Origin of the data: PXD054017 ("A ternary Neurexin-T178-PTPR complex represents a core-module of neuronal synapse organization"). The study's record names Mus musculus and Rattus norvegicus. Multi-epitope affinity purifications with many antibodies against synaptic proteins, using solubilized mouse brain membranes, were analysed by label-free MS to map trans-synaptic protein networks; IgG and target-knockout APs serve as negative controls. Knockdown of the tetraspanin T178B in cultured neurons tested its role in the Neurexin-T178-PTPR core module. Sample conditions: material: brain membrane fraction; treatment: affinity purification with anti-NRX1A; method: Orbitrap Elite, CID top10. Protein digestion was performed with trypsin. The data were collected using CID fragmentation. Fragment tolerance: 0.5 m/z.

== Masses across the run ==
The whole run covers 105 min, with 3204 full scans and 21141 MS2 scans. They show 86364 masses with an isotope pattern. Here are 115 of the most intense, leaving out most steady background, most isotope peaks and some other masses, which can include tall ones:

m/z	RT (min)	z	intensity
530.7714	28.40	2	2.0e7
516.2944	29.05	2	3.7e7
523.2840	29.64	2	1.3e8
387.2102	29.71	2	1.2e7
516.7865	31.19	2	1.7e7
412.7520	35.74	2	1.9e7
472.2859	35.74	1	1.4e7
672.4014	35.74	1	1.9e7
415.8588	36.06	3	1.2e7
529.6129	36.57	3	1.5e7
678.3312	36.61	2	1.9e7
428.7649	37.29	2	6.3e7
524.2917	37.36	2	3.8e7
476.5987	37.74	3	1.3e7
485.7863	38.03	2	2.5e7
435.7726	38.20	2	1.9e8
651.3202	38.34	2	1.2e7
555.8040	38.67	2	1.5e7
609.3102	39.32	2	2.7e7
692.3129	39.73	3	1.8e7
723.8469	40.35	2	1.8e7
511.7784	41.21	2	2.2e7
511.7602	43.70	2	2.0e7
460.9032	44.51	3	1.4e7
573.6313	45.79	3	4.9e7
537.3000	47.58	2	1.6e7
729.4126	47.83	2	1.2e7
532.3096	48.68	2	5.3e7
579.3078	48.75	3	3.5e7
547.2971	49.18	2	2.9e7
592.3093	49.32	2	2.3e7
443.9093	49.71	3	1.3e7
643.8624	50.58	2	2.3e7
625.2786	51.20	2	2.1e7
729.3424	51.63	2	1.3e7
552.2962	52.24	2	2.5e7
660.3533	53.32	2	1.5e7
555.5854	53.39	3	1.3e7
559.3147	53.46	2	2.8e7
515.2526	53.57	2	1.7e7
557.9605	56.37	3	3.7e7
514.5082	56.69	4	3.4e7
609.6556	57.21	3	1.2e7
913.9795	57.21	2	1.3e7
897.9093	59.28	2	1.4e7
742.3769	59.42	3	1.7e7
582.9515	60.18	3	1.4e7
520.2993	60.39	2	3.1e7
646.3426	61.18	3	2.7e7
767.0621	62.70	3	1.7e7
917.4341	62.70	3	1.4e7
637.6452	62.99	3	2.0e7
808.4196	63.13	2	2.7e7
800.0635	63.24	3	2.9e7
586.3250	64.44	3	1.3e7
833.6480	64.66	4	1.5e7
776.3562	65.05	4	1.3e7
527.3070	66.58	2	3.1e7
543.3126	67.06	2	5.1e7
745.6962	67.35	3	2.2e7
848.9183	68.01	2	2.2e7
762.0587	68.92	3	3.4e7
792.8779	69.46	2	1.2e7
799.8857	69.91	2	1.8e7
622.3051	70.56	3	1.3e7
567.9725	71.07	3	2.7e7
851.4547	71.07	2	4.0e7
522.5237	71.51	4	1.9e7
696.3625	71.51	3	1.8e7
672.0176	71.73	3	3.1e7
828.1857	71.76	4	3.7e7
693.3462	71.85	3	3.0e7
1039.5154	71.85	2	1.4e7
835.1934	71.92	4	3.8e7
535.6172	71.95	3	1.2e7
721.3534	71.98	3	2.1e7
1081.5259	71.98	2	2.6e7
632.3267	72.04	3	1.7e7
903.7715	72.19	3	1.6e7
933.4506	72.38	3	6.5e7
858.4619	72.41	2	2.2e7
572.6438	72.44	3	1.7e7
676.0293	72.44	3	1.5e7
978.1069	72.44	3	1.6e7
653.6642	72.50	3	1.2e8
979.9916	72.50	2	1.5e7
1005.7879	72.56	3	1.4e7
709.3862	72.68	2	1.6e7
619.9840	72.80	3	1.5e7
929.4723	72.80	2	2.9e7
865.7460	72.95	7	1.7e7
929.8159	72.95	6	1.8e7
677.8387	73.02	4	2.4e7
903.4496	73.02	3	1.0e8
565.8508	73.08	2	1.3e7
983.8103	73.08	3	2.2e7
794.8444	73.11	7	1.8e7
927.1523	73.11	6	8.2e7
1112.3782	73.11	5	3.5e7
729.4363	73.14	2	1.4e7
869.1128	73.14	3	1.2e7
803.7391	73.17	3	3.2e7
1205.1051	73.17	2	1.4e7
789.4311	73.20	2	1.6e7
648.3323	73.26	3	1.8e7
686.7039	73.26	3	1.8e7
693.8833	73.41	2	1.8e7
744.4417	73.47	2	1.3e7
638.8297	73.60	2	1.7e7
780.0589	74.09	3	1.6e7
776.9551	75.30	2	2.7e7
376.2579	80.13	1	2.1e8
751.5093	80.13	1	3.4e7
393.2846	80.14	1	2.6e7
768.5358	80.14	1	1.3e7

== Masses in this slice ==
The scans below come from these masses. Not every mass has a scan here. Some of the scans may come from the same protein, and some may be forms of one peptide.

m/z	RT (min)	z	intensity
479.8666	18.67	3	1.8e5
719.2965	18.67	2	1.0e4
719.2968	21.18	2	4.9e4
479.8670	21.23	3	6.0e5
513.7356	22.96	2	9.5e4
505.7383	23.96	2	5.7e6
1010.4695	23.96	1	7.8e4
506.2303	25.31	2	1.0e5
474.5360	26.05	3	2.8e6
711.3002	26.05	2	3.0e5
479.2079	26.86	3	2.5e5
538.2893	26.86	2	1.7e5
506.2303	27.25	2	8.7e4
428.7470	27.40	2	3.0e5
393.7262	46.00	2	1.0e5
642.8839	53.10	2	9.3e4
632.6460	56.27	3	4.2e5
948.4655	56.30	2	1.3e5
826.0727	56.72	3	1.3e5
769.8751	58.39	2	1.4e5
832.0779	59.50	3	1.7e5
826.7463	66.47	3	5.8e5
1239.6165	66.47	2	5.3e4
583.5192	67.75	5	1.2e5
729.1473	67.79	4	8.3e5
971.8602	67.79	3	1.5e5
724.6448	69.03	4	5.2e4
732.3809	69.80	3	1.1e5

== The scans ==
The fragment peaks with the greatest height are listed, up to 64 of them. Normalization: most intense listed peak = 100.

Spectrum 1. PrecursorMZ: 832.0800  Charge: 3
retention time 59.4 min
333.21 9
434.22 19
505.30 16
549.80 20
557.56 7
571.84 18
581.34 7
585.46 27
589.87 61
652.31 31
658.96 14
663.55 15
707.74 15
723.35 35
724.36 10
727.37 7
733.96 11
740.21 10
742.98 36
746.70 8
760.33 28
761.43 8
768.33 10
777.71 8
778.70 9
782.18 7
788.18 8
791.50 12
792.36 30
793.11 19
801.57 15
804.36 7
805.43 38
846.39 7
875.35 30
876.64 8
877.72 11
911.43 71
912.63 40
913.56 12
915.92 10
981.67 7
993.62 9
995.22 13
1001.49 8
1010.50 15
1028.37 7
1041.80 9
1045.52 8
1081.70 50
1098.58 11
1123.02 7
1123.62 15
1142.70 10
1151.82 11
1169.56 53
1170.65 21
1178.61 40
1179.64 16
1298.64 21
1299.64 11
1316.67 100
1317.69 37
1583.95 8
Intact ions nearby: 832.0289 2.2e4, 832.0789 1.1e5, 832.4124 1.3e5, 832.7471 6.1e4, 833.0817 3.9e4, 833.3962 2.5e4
Possible identities:
  LPSLQTGNTDAAFPAVSTAM[Oxidation]ATTGR	confident, 99%
From: RIKEN cDNA D430041D05 gene (D430041D05Rik, A0A2R8VKG2)
Fragment matches:
- 333.21: y3
- 434.22: y4
- 505.30: y5
- 549.80: b11(2+)
- 585.46: b12(2+)
- 589.87: y12(2+)
- 652.31: y6
- 658.96: b13(2+)
- 663.55: y13(2+)
- 707.74: b14(2+)
- 723.35: y7
- 724.36: y7 M+1
- 733.96: b15-H2O(2+)
- 742.98: b15(2+)
- 792.36: b16(2+) or y16(2+)
- 877.72: b18-H2O(2+)
- 911.43: y9
- 912.63: y9 M+1
- 1010.50: y10
- 1081.70: b22(2+)
- 1098.58: b11
- 1123.02: b23-H2O(2+)
- 1142.70: y23(2+)
- 1151.82: b24-H2O(2+)
- 1169.56: b12
- 1170.65: b12 M+1
- 1178.61: y12
- 1179.64: y12 M+1
- 1298.64: b13-H2O
- 1299.64: b13-H2O M+1
- 1316.67: b13
- 1317.69: b13 M+1
- 1583.95: b16

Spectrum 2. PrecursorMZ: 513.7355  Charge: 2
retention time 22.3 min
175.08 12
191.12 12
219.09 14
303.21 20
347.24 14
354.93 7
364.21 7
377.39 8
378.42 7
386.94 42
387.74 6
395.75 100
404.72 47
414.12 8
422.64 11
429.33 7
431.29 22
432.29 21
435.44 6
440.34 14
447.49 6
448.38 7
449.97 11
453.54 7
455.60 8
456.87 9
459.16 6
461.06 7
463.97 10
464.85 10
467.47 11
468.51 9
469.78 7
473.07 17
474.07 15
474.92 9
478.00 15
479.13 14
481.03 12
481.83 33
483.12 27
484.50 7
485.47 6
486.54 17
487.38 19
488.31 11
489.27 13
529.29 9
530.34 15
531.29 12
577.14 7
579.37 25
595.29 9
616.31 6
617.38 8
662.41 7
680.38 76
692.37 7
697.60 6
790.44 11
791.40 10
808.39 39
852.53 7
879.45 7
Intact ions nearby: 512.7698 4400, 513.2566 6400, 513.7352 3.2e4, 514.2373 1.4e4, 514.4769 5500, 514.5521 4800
Possible identities:
  FAQTM[Oxidation]EQR	confident, 99%
From: RIKEN cDNA D430041D05 gene (D430041D05Rik, A0A2R8VKG2)
Fragment matches:
- 175.08: y1
- 191.12: a2
- 219.09: b2
- 303.21: y2
- 347.24: b3
- 395.75: y6-H2O(2+)
- 404.72: y6(2+)
- 431.29: b4-NH3
- 432.29: y3
- 440.34: y7(2+)
- 448.38: b4
- 579.37: y4
- 595.29: b5
- 662.41: y5-H2O
- 680.38: y5
- 790.44: y6-H2O
- 808.39: y6
- 852.53: b7
- 879.45: y7

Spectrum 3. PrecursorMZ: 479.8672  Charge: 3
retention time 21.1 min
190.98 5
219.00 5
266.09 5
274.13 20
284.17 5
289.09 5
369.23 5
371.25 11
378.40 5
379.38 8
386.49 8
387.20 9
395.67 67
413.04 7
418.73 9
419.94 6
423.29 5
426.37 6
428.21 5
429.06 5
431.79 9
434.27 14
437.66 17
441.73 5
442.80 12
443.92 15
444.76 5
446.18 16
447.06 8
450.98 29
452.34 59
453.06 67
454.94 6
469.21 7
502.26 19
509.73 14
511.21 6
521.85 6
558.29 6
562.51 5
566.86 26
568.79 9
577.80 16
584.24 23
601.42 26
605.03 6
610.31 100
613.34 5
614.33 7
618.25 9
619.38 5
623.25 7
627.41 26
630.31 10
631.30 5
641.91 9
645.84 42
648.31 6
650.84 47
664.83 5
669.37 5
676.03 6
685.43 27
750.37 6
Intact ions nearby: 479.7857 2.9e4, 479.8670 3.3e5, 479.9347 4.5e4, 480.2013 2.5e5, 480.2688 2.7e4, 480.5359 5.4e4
Possible identities:
  M[Oxidation]ASNLDC[Carbamidomethyl]QMSHK	confident, 99%
From: RIKEN cDNA D430041D05 gene (D430041D05Rik, A0A2R8VKG2)
Fragment matches:
- 219.00: b2
- 284.17: y2
- 371.25: y3
- 395.67: y6(2+)
- 453.06: y7(2+)
- 502.26: y4
- 509.73: y8(2+)
- 566.86: y9(2+)
- 568.79: b10-H2O(2+)
- 577.80: b10(2+)
- 610.31: y10(2+)
- 630.31: y5
- 631.30: y5 M+1
- 645.84: y11(2+)
- 648.31: b6

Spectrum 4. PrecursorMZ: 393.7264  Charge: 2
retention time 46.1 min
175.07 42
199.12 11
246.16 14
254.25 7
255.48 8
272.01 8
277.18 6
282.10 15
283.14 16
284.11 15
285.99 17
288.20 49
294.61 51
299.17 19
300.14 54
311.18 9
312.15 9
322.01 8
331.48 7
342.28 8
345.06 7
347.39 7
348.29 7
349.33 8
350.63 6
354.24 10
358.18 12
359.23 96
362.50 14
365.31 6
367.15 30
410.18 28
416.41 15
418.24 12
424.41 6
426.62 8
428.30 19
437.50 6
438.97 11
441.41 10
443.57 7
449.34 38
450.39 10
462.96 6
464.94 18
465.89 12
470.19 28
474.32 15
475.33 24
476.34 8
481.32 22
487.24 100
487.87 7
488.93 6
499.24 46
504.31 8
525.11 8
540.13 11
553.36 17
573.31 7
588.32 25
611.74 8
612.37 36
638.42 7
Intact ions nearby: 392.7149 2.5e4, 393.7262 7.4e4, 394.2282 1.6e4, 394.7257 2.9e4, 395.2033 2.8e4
Possible identities:
  [Formyl]-GLTQALR	probable, 90%
From: RIKEN cDNA D430041D05 gene (D430041D05Rik, A0A2R8VKG2)
Fragment matches:
- 175.07: y1
- 199.12: b2
- 282.10: b3-H2O
- 288.20: y2
- 294.61: y5(2+)
- 300.14: b3
- 359.23: y3
- 410.18: b4-H2O
- 481.32: b5-H2O
- 487.24: y4
- 499.24: b5
- 588.32: y5
- 612.37: b6

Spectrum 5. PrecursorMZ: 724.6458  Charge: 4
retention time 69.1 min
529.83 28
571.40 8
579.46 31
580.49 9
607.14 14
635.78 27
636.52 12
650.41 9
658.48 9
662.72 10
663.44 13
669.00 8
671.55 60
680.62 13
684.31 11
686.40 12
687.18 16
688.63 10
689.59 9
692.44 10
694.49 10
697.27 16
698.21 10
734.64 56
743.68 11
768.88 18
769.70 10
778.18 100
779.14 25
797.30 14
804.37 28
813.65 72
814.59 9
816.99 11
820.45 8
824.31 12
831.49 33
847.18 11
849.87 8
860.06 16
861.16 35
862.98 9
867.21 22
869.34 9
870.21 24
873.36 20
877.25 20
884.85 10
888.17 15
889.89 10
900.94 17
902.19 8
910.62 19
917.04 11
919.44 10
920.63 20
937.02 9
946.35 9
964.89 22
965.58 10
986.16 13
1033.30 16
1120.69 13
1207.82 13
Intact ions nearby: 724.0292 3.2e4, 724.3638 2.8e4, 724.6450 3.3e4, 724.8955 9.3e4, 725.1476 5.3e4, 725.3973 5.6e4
Possible identities: no reliable match

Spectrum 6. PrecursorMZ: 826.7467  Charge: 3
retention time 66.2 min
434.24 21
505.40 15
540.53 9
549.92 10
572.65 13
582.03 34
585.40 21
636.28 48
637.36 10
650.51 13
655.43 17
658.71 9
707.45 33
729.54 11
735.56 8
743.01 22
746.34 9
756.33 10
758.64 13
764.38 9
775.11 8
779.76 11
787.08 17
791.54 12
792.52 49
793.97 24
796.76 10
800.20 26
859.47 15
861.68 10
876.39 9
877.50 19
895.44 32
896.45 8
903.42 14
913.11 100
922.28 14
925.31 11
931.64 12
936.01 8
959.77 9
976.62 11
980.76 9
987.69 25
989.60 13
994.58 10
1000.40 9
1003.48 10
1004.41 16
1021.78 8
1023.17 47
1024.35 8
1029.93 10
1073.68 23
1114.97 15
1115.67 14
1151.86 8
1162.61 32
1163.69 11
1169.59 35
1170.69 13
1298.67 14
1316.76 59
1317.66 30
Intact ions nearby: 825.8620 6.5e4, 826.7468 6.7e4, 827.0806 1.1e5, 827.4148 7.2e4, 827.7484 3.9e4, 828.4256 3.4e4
Relative to scan 1, the neutral mass is about 16.00 Da lighter. Shared peaks include scan 1's b12, b12(2+), b13, b15(2+), y4 and y5. Moved by the same mass, divided by the ion's charge: that scan's b22(2+) to 1073.68, y6 to 636.28, y9 to 895.44, y10 to 994.58, y12 to 1162.61.
Possible identities:
  LPSLQTGNTDAAFPAVSTAMATTGR	probable, 90%
From: RIKEN cDNA D430041D05 gene (D430041D05Rik, A0A2R8VKG2)
Fragment matches:
- 434.24: y4
- 505.40: y5
- 582.03: y12(2+)
- 585.40: b12(2+)
- 636.28: y6
- 637.36: y6 M+1
- 655.43: y13(2+)
- 707.45: y7 or b14(2+)
- 743.01: b15(2+)
- 792.52: b16(2+)
- 877.50: b18-H2O(2+) or y9-H2O
- 895.44: y9
- 896.45: y9 M+1
- 913.11: b19-H2O(2+)
- 987.69: b20(2+)
- 994.58: y10
- 1023.17: b21(2+)
- 1073.68: b22(2+)
- 1162.61: y12
- 1163.69: y12 M+1
- 1169.59: b12
- 1170.69: b12 M+1
- 1298.67: b13-H2O
- 1316.76: b13
- 1317.66: b13 M+1

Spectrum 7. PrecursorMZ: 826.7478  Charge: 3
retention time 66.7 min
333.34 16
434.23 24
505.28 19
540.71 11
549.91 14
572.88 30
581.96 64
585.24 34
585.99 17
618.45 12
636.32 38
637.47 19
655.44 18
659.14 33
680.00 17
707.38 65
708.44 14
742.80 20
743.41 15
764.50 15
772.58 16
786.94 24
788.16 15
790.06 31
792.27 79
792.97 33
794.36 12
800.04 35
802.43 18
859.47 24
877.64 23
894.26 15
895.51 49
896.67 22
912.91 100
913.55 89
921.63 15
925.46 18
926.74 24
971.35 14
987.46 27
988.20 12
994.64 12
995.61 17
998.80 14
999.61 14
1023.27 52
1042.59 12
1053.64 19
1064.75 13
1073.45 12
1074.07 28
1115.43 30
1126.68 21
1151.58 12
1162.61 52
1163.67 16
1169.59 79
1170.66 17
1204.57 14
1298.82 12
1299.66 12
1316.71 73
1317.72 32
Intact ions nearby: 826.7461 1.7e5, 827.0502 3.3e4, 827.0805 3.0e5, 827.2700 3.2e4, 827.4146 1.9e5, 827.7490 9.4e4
The same precursor as scan 6. The peaks in common include that scan's y4, y5, y6, y9, y10, y12, y12(2+) and y13(2+).
Possible identities:
  LPSLQTGNTDAAFPAVSTAMATTGR	probable, 90%
From: RIKEN cDNA D430041D05 gene (D430041D05Rik, A0A2R8VKG2)
Fragment matches:
- 333.34: y3
- 434.23: y4
- 505.28: y5
- 581.96: y12(2+)
- 585.24: b12(2+)
- 636.32: y6
- 637.47: y6 M+1
- 655.44: y13(2+)
- 659.14: b13(2+)
- 707.38: y7
- 708.44: y7 M+1
- 742.80: b15(2+)
- 792.27: b16(2+)
- 877.64: b18-H2O(2+)
- 895.51: y9
- 896.67: y9 M+1
- 912.91: b19-H2O(2+)
- 987.46: b20(2+)
- 994.64: y10
- 1023.27: b21(2+)
- 1064.75: b22-H2O(2+)
- 1073.45: b22(2+)
- 1151.58: b12-H2O
- 1162.61: y12
- 1163.67: y12 M+1
- 1169.59: b12
- 1170.66: b12 M+1
- 1299.66: b13-NH3
- 1316.71: b13
- 1317.72: b13 M+1

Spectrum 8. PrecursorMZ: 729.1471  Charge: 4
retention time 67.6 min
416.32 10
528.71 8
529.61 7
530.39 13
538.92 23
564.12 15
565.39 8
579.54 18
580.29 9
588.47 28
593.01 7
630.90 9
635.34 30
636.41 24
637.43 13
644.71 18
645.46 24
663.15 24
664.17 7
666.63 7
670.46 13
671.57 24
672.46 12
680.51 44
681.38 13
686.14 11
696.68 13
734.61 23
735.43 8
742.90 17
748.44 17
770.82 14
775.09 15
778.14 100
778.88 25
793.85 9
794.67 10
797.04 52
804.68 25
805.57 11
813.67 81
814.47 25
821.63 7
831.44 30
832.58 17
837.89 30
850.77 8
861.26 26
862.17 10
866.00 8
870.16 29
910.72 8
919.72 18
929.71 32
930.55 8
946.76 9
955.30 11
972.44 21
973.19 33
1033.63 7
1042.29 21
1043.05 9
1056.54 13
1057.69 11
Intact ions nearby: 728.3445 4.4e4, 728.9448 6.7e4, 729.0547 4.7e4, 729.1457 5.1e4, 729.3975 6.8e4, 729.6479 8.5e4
Possible identities:
  QHTPNLQSVAVLASPWKPQPAGAFQLK	confident, 99%
From: RIKEN cDNA D430041D05 gene (D430041D05Rik, A0A2R8VKG2)
Fragment matches:
- 538.92: b10(2+)
- 588.47: b11(2+) or y5-H2O
- 593.01: y11(2+)
- 680.51: b13(2+)
- 734.61: y13(2+) or y7
- 778.14: y14(2+)
- 813.67: y15(2+)
- 831.44: y8
- 832.58: y8 M+1
- 870.16: y16(2+)
- 919.72: y17(2+)
- 929.71: b17(2+)
- 955.30: y18(2+)
- 1042.29: b19(2+)
- 1056.54: y10
- 1057.69: y10 M+1

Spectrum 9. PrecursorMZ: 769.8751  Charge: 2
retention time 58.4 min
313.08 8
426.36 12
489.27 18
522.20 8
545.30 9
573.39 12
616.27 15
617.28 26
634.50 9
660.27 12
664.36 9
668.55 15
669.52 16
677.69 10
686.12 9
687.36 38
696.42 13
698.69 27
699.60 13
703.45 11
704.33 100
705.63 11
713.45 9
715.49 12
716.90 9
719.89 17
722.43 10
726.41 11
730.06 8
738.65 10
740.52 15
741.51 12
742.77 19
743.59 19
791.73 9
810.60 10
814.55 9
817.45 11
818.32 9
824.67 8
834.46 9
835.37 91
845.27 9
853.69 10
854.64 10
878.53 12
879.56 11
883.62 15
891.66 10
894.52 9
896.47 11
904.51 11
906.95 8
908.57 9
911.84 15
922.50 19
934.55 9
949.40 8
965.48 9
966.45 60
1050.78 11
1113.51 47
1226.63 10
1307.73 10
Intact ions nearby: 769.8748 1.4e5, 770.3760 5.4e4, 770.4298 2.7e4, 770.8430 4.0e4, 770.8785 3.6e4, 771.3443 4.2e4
Possible identities:
  LAQLFMMSQQQ[Deamidated]GR	possible, 60%
  LAQLFMMSQQ[Deamidated]QGR	unlikely, 35%
From: RIKEN cDNA D430041D05 gene (D430041D05Rik, A0A2R8VKG2)
Fragment matches for the first candidate:
- 313.08: b3
- 426.36: b4
- 489.27: y4
- 545.30: a5
- 573.39: b5
- 617.28: y5
- 687.36: b6-NH3 or y6-NH3
- 704.33: y6
- 713.45: y12(2+)
- 817.45: b7-H2O
- 835.37: y7
- 894.52: a8
- 904.51: b8-H2O
- 922.50: b8
- 949.40: y8-NH3
- 966.45: y8
- 1113.51: y9
- 1226.63: y10
- 1307.73: b11

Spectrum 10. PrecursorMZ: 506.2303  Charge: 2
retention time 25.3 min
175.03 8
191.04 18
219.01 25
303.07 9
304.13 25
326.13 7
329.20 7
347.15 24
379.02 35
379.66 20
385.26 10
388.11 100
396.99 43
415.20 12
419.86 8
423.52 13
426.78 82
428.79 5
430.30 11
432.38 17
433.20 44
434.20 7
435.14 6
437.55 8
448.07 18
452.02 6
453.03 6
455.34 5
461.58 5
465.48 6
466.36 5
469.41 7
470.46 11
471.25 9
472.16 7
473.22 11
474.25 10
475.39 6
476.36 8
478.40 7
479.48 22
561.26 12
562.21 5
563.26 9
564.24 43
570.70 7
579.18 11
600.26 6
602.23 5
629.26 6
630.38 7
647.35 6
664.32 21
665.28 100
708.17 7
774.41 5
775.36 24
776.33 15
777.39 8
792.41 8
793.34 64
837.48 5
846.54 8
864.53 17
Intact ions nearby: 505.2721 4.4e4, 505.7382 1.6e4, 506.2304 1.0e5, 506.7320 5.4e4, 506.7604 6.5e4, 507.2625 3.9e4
Compared with scan 2, this peptide measures about 15.01 Da lighter. The peaks in common include that scan's b2, b3, b4 and y1. Moved by the same mass, divided by the ion's charge: that scan's y4 to 564.24, y5 to 665.28, y6 to 793.34, y6(2+) to 396.99.
Possible identities:
  FAQTMEQ[Deamidated]R	confident, 99%
From: RIKEN cDNA D430041D05 gene (D430041D05Rik, A0A2R8VKG2)
Fragment matches:
- 175.03: y1
- 191.04: a2
- 219.01: b2
- 304.13: y2
- 329.20: b3-H2O
- 347.15: b3
- 396.99: y6(2+)
- 415.20: y3-H2O
- 433.20: y3
- 434.20: y3 M+1
- 448.07: b4
- 561.26: b5-H2O
- 564.24: y4
- 579.18: b5
- 647.35: y5-H2O
- 665.28: y5
- 708.17: b6
- 775.36: y6-H2O
- 793.34: y6

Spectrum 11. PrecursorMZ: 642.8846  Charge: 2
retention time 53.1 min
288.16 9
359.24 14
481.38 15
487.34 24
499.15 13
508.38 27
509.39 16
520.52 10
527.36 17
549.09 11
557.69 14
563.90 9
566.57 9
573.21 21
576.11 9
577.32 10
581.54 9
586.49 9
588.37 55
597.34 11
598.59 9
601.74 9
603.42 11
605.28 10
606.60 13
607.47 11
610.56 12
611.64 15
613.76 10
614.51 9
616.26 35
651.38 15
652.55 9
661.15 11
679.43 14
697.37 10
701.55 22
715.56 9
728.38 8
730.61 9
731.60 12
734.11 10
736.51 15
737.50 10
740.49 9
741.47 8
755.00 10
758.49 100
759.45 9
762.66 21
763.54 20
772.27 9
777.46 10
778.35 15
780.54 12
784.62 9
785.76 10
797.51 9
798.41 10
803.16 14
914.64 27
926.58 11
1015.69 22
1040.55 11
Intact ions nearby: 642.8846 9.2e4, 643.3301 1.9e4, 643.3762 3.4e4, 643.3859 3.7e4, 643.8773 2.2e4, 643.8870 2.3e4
Against scan 4, the neutral mass is about 498.32 Da heavier. The peaks in common include scan 4's y2, y3, y4 and y5. Shifted by that mass: scan 4's b2 to 697.37 (b7 here), b3 to 798.41 (b8 here).
Possible identities:
  LGVTK[Formyl]GLTQALR	probable, 90%
From: RIKEN cDNA D430041D05 gene (D430041D05Rik, A0A2R8VKG2)
Fragment matches:
- 288.16: y2
- 359.24: y3
- 487.34: y4
- 508.38: y9(2+)
- 527.36: b5
- 586.49: y11(2+)
- 588.37: y5
- 679.43: b7-H2O
- 697.37: b7
- 701.55: y6
- 740.49: y7-H2O
- 758.49: y7
- 759.45: y7 M+1
- 780.54: b8-H2O
- 798.41: b8
- 914.64: y8
- 926.58: b9
- 1015.69: y9

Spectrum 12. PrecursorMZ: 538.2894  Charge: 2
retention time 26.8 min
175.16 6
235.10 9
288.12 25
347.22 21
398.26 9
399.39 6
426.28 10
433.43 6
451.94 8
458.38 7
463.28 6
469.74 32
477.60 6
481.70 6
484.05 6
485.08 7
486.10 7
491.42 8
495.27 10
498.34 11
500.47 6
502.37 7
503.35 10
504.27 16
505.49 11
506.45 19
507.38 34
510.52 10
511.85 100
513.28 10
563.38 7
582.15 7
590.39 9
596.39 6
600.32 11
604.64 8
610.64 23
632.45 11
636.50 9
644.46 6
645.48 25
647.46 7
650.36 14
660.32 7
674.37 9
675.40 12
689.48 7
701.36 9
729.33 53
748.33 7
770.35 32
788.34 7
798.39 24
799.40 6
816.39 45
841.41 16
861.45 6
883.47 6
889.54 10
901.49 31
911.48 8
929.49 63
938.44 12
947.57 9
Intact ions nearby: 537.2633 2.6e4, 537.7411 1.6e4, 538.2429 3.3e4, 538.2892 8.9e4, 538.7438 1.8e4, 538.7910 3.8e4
Possible identities:
  [Formyl]-RIQSSESLK	possible, 60%
  RIQS[Formyl]SESLK	unlikely, 5%
  none of these	unlikely, 35%
From: RIKEN cDNA D430041D05 gene (D430041D05Rik, A0A2R8VKG2), if the peptide is right
Fragment matches for the first candidate:
- 347.22: y3
- 398.26: a3
- 426.28: b3
- 458.38: y4-H2O
- 495.27: b4-H2O
- 513.28: b4
- 563.38: y5
- 600.32: b5
- 650.36: y6
- 701.36: a6
- 729.33: b6
- 798.39: b7-H2O
- 816.39: b7
- 911.48: b8-H2O
- 929.49: b8

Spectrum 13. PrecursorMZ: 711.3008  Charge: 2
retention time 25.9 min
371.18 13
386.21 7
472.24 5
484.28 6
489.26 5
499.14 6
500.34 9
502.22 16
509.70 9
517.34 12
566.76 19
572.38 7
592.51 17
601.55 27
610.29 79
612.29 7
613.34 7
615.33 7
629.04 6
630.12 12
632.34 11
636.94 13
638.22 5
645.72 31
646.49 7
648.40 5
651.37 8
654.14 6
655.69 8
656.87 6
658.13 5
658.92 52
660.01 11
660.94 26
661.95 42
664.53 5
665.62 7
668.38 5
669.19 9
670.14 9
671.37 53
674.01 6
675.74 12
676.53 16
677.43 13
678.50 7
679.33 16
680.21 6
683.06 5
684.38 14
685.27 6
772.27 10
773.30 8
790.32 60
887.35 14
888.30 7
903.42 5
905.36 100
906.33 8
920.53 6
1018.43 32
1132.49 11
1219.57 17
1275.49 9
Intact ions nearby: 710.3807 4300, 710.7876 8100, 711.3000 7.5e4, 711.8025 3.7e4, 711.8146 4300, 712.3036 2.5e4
Relative to scan 3, the neutral mass is about 15.99 Da lighter. Shared peaks include that scan's y3, y4, y8(2+), y9(2+), y10(2+) and y11(2+). Shifted by that mass: scan 3's b6 to 632.34.
Possible identities:
  MASNLDC[Carbamidomethyl]QMSHK	confident, 99%
From: RIKEN cDNA D430041D05 gene (D430041D05Rik, A0A2R8VKG2)
Fragment matches:
- 371.18: y3
- 386.21: b4-H2O
- 484.28: y4-H2O
- 489.26: a5
- 499.14: b5-H2O
- 500.34: b5-NH3
- 502.22: y4
- 509.70: y8(2+)
- 517.34: b5
- 566.76: y9(2+)
- 610.29: y10(2+)
- 612.29: y5-H2O
- 613.34: y5-NH3
- 615.33: b6-NH3
- 632.34: b6
- 636.94: y11-H2O(2+)
- 645.72: y11(2+)
- 772.27: y6-H2O
- 790.32: y6
- 887.35: y7-H2O
- 903.42: b8-NH3
- 905.36: y7
- 906.33: y7 M+1
- 1018.43: y8
- 1132.49: y9
- 1219.57: y10
- 1275.49: b11

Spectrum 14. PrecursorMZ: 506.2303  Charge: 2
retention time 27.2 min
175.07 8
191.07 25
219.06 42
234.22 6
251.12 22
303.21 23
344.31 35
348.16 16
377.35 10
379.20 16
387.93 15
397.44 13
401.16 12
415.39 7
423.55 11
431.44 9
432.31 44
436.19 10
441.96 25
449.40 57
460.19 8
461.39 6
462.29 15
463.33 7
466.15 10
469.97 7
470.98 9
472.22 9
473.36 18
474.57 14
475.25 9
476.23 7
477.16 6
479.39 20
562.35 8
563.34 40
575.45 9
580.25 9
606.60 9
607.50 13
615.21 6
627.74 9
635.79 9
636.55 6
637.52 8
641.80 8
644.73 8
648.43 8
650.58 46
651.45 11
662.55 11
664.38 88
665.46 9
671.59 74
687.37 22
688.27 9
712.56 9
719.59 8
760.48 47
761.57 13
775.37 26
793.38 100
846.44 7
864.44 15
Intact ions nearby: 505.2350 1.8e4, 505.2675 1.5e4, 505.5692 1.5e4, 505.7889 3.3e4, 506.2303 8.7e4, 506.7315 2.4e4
Same precursor as scan 10, but 2 min later. A modification may sit on another residue here, which would move the fragments between the two sites. Recurring here: that scan's b2, y1, y6 and y6(2+).
Possible identities:
  FAQ[Deamidated]TMEQR	confident, 99%
From: RIKEN cDNA D430041D05 gene (D430041D05Rik, A0A2R8VKG2)
Fragment matches:
- 175.07: y1
- 191.07: a2
- 219.06: b2
- 303.21: y2
- 348.16: b3
- 397.44: y6(2+)
- 415.39: y3-NH3
- 432.31: y3
- 562.35: b5-H2O
- 563.34: y4
- 580.25: b5
- 664.38: y5
- 665.46: y5 M+1
- 775.37: y6-H2O
- 793.38: y6
- 846.44: y7-H2O
- 864.44: y7

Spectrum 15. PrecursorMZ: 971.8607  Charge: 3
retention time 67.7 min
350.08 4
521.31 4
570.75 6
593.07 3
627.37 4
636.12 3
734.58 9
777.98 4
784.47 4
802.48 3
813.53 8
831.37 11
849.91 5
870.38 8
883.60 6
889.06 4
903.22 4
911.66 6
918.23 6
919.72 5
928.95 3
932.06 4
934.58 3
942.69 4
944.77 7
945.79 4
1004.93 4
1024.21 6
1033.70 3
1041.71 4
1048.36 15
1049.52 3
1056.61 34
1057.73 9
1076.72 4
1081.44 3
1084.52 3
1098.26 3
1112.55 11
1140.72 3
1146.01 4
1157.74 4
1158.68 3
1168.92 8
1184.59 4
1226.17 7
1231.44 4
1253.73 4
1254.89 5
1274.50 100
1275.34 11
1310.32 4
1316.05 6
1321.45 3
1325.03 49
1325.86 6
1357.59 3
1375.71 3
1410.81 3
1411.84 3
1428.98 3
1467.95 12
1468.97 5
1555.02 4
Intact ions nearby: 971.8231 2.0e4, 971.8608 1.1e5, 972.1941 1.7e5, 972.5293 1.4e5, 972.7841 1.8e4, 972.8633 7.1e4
The same neutral mass as scan 8, in a different charge state and at about the same time. Shared peaks include that scan's y8, y10, y14(2+) and y17(2+).
Possible identities:
  QHTPNLQSVAVLASPWKPQPAGAFQLK	confident, 99%
From: RIKEN cDNA D430041D05 gene (D430041D05Rik, A0A2R8VKG2)
Fragment matches:
- 734.58: y7 or y13(2+)
- 777.98: y14(2+)
- 802.48: b7-NH3
- 813.53: y15(2+) or y8-H2O
- 831.37: y8
- 919.72: y17(2+)
- 1004.93: y19(2+)
- 1048.36: y20(2+)
- 1056.61: y10
- 1057.73: y10 M+1
- 1076.72: b10
- 1112.55: y21(2+)
- 1157.74: b11-H2O
- 1168.92: y22(2+)
- 1184.59: y11
- 1274.50: y24(2+)
- 1325.03: y25(2+)
- 1467.95: y13
- 1468.97: y13 M+1
- 1555.02: y14

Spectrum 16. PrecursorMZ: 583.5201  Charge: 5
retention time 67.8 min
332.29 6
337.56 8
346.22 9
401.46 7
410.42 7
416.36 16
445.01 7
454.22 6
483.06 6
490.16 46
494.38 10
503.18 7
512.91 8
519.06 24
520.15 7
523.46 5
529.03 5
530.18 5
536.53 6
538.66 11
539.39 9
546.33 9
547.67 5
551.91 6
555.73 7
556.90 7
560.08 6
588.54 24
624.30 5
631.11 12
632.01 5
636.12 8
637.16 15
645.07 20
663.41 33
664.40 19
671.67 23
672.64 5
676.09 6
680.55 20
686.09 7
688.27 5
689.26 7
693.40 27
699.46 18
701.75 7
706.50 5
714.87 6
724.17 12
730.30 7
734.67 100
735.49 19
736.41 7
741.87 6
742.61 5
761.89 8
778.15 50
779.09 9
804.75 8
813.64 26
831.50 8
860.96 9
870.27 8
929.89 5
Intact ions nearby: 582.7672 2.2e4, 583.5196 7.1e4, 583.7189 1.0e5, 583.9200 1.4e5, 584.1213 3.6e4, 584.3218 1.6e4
Same neutral mass as scan 8, in a different charge state and at about the same time. Shared peaks include that scan's b13(2+), y8, y14(2+) and y15(2+).
Possible identities:
  QHTPNLQSVAVLASPWKPQPAGAFQLK	confident, 99%
From: RIKEN cDNA D430041D05 gene (D430041D05Rik, A0A2R8VKG2)
Fragment matches:
- 346.22: b6(2+)
- 416.36: y8(2+)
- 490.16: y13(3+)
- 519.06: y14(3+)
- 588.54: b11(2+)
- 637.16: y18(3+)
- 645.07: b12(2+)
- 663.41: y6
- 664.40: y6 M+1
- 680.55: b13(2+)
- 724.17: b14(2+)
- 734.67: y13(2+)
- 778.15: y14(2+)
- 813.64: y15(2+)
- 831.50: y8

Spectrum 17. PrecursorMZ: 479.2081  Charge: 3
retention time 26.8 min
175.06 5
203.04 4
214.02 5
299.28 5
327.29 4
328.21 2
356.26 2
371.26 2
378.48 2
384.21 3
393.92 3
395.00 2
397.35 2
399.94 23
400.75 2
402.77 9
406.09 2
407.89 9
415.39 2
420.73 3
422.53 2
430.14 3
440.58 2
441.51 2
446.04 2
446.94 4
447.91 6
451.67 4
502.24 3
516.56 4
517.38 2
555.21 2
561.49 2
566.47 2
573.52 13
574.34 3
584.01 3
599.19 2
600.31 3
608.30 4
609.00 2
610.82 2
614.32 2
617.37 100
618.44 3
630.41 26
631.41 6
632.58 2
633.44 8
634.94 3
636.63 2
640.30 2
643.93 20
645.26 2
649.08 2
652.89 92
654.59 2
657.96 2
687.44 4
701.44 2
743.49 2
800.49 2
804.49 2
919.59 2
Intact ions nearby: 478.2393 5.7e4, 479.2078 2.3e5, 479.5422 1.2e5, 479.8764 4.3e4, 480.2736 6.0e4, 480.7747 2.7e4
Relative to scan 13, this peptide measures about 14.02 Da heavier. Recurring here: that scan's y3 and y4. Shifted by that mass, divided by the ion's charge: scan 13's y6 to 804.49, y9(2+) to 573.52, y10(2+) to 617.37, y11(2+) to 652.89.
Possible identities:
  MASNLDC[Propionamide]QMSHK	likely, 75%
  none of these	unlikely, 25%
From: RIKEN cDNA D430041D05 gene (D430041D05Rik, A0A2R8VKG2), if the peptide is right
Fragment matches:
- 175.06: a2
- 203.04: b2
- 371.26: y3
- 402.77: y6(2+)
- 502.24: y4
- 573.52: y9(2+)
- 617.37: y10(2+)
- 630.41: y5
- 631.41: y5 M+1
- 643.93: y11-H2O(2+)
- 645.26: b11(2+)
- 652.89: y11(2+)
- 804.49: y6

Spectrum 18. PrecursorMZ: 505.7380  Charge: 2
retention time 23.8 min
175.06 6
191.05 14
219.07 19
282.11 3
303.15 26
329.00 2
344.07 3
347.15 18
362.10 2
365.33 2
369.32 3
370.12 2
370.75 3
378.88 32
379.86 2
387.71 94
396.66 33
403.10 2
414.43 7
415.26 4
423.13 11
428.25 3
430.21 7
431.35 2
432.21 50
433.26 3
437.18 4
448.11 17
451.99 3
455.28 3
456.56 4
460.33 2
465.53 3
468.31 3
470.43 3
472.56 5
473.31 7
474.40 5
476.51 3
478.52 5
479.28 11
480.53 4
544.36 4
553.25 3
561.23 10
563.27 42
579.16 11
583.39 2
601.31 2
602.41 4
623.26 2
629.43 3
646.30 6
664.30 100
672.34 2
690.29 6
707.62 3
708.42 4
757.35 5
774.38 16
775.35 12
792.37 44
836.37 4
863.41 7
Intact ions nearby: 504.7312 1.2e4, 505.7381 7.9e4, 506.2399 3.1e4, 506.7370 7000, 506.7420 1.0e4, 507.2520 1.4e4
Against scan 10, the neutral mass is about 0.98 Da lighter. Shared peaks include that scan's b2, b3, b4, b5, b6, y1 and y6(2+).
Possible identities:
  FAQTMEQR	confident, 99%
From: RIKEN cDNA D430041D05 gene (D430041D05Rik, A0A2R8VKG2)
Fragment matches:
- 175.06: y1
- 191.05: a2
- 219.07: b2
- 303.15: y2
- 347.15: b3
- 387.71: y6-H2O(2+)
- 396.66: y6(2+)
- 423.13: y7-H2O(2+)
- 430.21: b4-H2O
- 431.35: b4-H2O M+1
- 432.21: y3
- 433.26: y3 M+1
- 448.11: b4
- 561.23: b5-H2O
- 563.27: y4
- 579.16: b5
- 646.30: y5-H2O
- 664.30: y5
- 690.29: b6-H2O
- 708.42: b6
- 774.38: y6-H2O
- 792.37: y6
- 836.37: b7
- 863.41: y7

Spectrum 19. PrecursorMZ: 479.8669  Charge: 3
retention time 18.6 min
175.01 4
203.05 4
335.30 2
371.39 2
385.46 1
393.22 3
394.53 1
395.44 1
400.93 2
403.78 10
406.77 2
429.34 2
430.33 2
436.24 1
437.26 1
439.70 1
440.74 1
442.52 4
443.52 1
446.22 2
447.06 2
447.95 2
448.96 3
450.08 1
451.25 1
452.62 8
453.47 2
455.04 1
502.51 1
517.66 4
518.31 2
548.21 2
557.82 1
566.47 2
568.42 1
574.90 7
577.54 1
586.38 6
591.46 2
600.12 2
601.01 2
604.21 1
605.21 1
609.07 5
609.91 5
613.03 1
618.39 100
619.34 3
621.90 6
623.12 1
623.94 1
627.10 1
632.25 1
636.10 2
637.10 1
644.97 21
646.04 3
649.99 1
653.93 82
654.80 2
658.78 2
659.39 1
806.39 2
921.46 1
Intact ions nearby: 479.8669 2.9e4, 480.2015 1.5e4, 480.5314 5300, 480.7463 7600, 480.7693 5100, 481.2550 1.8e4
Against scan 13, the neutral mass is about 15.99 Da heavier. Moved by the same mass, divided by the ion's charge: that scan's y4 to 518.31, y8(2+) to 517.66, y9(2+) to 574.90, y10(2+) to 618.39, y11(2+) to 653.93.
Possible identities:
  MASNLDC[Carbamidomethyl]QM[Oxidation]SHK	confident, 99%
From: RIKEN cDNA D430041D05 gene (D430041D05Rik, A0A2R8VKG2)
Fragment matches:
- 175.01: a2
- 203.05: b2
- 403.78: y6(2+)
- 452.62: y7-NH3(2+) or y7-H2O(2+)
- 517.66: y8(2+)
- 518.31: y4
- 574.90: y9(2+)
- 618.39: y10(2+)
- 644.97: y11-H2O(2+)
- 653.93: y11(2+)

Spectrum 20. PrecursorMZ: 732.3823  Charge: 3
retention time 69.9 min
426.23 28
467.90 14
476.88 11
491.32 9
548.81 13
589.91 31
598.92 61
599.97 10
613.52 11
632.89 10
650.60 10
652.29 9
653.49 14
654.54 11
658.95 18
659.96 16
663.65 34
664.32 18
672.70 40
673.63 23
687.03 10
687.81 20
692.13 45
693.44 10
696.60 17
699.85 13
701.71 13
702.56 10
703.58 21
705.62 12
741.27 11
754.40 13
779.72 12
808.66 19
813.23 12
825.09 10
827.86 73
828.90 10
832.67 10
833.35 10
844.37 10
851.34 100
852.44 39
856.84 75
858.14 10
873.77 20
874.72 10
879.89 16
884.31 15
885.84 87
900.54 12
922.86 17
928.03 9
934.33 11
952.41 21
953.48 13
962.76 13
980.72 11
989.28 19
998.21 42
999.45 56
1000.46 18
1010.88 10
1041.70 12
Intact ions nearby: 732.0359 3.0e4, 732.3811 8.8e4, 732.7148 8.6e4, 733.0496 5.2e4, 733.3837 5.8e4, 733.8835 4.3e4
Possible identities:
  VTAGTIHTAFPFTPTYMLAR	confident, 99%
From: RIKEN cDNA D430041D05 gene (D430041D05Rik, A0A2R8VKG2)
Fragment matches:
- 548.81: b11(2+)
- 598.92: y10(2+)
- 672.70: b13(2+) or y11(2+)
- 754.40: y6
- 851.34: y7
- 952.41: y8
- 953.48: y8 M+1
- 962.76: y17(2+)
- 998.21: y18(2+)
- 999.45: b10
- 1000.46: b10 M+1
- 1010.88: b19(2+)

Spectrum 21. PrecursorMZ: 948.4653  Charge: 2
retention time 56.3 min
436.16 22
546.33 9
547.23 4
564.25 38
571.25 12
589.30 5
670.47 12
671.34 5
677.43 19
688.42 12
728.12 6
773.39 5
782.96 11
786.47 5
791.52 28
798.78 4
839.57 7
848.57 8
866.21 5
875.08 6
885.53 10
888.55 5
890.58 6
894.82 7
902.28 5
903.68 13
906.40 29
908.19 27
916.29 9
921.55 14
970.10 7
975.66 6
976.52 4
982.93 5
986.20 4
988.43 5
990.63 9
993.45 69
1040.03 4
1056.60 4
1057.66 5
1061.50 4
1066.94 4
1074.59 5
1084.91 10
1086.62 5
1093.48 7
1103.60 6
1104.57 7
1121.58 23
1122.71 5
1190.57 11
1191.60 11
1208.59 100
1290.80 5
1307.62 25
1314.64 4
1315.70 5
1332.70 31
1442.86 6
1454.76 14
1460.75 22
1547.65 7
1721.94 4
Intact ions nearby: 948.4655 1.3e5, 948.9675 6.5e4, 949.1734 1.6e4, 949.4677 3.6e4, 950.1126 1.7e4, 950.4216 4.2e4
Possible identities:
  TVLQFVSQSDNIQSC[Propionamide]R	probable, 85%
  none of these	unlikely, 15%
From: RIKEN cDNA D430041D05 gene (D430041D05Rik, A0A2R8VKG2)
Fragment matches:
- 436.16: y3
- 546.33: y4-H2O
- 564.25: y4
- 571.25: b5-H2O
- 589.30: b5
- 670.47: b6-H2O
- 677.43: y5
- 688.42: b6
- 773.39: y6-H2O
- 782.96: y13-H2O(2+)
- 791.52: y6
- 848.57: y14(2+)
- 885.53: b8-H2O
- 903.68: b8
- 906.40: y7
- 990.63: b9
- 993.45: y8
- 1103.60: y9-H2O
- 1104.57: y9-NH3
- 1121.58: y9
- 1122.71: y9 M+1
- 1190.57: y10-H2O
- 1191.60: a11 or y10-NH3
- 1208.59: y10
- 1307.62: y11
- 1314.64: b12-H2O
- 1315.70: b12-NH3
- 1332.70: b12
- 1442.86: b13-H2O
- 1454.76: y12
- 1460.75: b13
- 1547.65: b14
- 1721.94: b15

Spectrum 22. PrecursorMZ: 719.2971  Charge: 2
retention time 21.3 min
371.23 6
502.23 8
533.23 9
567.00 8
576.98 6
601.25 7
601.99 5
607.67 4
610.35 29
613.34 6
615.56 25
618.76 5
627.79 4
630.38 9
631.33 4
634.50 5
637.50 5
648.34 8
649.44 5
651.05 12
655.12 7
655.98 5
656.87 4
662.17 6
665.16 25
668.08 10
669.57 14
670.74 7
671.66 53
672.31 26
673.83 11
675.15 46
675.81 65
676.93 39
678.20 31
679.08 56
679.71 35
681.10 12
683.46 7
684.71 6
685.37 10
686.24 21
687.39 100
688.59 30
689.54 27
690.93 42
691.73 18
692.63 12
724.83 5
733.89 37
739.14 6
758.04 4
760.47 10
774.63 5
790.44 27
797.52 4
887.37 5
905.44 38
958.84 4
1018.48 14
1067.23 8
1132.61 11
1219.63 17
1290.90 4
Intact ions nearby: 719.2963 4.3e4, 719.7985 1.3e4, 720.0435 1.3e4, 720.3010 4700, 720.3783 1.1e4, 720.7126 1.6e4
The same neutral mass as scan 3, in a different charge state and at about the same time. Recurring here: that scan's b6, y3, y4, y5, y9(2+) and y10(2+).
Possible identities:
  M[Oxidation]ASNLDC[Carbamidomethyl]QMSHK	confident, 99%
From: RIKEN cDNA D430041D05 gene (D430041D05Rik, A0A2R8VKG2)
Fragment matches:
- 371.23: y3
- 502.23: y4
- 533.23: b5
- 567.00: y9(2+)
- 610.35: y10(2+)
- 613.34: y5-NH3
- 630.38: y5
- 648.34: b6
- 790.44: y6
- 887.37: y7-H2O
- 905.44: y7
- 1018.48: y8
- 1132.61: y9
- 1219.63: y10

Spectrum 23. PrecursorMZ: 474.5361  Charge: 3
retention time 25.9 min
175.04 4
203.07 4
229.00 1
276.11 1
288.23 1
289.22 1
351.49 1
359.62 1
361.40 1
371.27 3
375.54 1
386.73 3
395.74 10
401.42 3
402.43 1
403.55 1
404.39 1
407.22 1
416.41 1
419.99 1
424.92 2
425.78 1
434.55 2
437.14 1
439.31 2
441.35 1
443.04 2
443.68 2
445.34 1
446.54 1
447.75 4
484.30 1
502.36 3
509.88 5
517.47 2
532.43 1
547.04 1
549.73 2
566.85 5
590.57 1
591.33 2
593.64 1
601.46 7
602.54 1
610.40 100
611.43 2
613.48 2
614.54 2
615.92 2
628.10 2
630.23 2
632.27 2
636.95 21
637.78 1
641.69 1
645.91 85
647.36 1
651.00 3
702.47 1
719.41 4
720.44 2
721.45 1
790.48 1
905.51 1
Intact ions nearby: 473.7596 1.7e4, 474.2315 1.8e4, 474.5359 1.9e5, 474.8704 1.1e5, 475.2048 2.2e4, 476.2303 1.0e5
The same neutral mass as scan 13, at another charge and at about the same time. Recurring here: that scan's y3, y4, y8(2+), y9(2+), y10(2+) and y11(2+).
Possible identities:
  MASNLDC[Carbamidomethyl]QMSHK	confident, 99%
From: RIKEN cDNA D430041D05 gene (D430041D05Rik, A0A2R8VKG2)
Fragment matches:
- 175.04: a2
- 203.07: b2
- 371.27: y3
- 386.73: y6-H2O(2+)
- 395.74: y6(2+)
- 502.36: y4
- 509.88: y8(2+)
- 566.85: y9(2+)
- 601.46: y10-H2O(2+)
- 610.40: y10(2+)
- 630.23: y5
- 636.95: y11-H2O(2+)
- 645.91: y11(2+)

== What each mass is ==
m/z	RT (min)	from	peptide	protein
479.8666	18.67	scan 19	MASNLDC[Carbamidomethyl]QM[Oxidation]SHK	RIKEN cDNA D430041D05 gene (A0A2R8VKG2)
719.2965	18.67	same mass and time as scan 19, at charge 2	MASNLDC[Carbamidomethyl]QM[Oxidation]SHK	RIKEN cDNA D430041D05 gene (A0A2R8VKG2)
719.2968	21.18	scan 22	M[Oxidation]ASNLDC[Carbamidomethyl]QMSHK	RIKEN cDNA D430041D05 gene (A0A2R8VKG2)
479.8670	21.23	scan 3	M[Oxidation]ASNLDC[Carbamidomethyl]QMSHK	RIKEN cDNA D430041D05 gene (A0A2R8VKG2)
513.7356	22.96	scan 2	FAQTM[Oxidation]EQR	RIKEN cDNA D430041D05 gene (A0A2R8VKG2)
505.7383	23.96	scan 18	FAQTMEQR	RIKEN cDNA D430041D05 gene (A0A2R8VKG2)
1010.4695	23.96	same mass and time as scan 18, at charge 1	FAQTMEQR	RIKEN cDNA D430041D05 gene (A0A2R8VKG2)
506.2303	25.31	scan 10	FAQTMEQ[Deamidated]R	RIKEN cDNA D430041D05 gene (A0A2R8VKG2)
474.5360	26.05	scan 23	MASNLDC[Carbamidomethyl]QMSHK	RIKEN cDNA D430041D05 gene (A0A2R8VKG2)
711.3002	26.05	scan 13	MASNLDC[Carbamidomethyl]QMSHK	RIKEN cDNA D430041D05 gene (A0A2R8VKG2)
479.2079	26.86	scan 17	MASNLDC[Propionamide]QMSHK (uncertain)	RIKEN cDNA D430041D05 gene (A0A2R8VKG2), if the peptide is right
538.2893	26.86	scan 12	[Formyl]-RIQSSESLK (uncertain)	RIKEN cDNA D430041D05 gene (A0A2R8VKG2), if the peptide is right
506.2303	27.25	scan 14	FAQ[Deamidated]TMEQR	RIKEN cDNA D430041D05 gene (A0A2R8VKG2)
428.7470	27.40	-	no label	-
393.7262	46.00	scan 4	[Formyl]-GLTQALR	RIKEN cDNA D430041D05 gene (A0A2R8VKG2)
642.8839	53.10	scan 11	LGVTK[Formyl]GLTQALR	RIKEN cDNA D430041D05 gene (A0A2R8VKG2)
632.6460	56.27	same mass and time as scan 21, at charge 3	TVLQFVSQSDNIQSC[Propionamide]R	RIKEN cDNA D430041D05 gene (A0A2R8VKG2)
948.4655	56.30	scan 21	TVLQFVSQSDNIQSC[Propionamide]R	RIKEN cDNA D430041D05 gene (A0A2R8VKG2)
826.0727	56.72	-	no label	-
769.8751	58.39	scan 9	LAQLFMMSQQQ[Deamidated]GR (site uncertain)	RIKEN cDNA D430041D05 gene (A0A2R8VKG2)
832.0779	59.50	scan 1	LPSLQTGNTDAAFPAVSTAM[Oxidation]ATTGR	RIKEN cDNA D430041D05 gene (A0A2R8VKG2)
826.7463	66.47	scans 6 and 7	LPSLQTGNTDAAFPAVSTAMATTGR	RIKEN cDNA D430041D05 gene (A0A2R8VKG2)
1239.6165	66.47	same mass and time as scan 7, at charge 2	LPSLQTGNTDAAFPAVSTAMATTGR	RIKEN cDNA D430041D05 gene (A0A2R8VKG2)
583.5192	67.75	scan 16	QHTPNLQSVAVLASPWKPQPAGAFQLK	RIKEN cDNA D430041D05 gene (A0A2R8VKG2)
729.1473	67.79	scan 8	QHTPNLQSVAVLASPWKPQPAGAFQLK	RIKEN cDNA D430041D05 gene (A0A2R8VKG2)
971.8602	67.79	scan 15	QHTPNLQSVAVLASPWKPQPAGAFQLK	RIKEN cDNA D430041D05 gene (A0A2R8VKG2)
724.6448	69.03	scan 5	no label	-
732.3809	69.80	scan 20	VTAGTIHTAFPFTPTYMLAR	RIKEN cDNA D430041D05 gene (A0A2R8VKG2)

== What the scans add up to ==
- Scans 1, 2, 3, 4, 6, 7, 8, 9, 10, 11, 13, 14, 15, 16, 18, 19, 20, 21, 22 and 23: 9 peptides of RIKEN cDNA D430041D05 gene (D430041D05Rik, A0A2R8VKG2). These scans cover residues 949-968, 1041-1077, 1099-1110, 1167-1217 and 1338-1350 of its 2099 residues. Scans 12 and 17 may belong here too.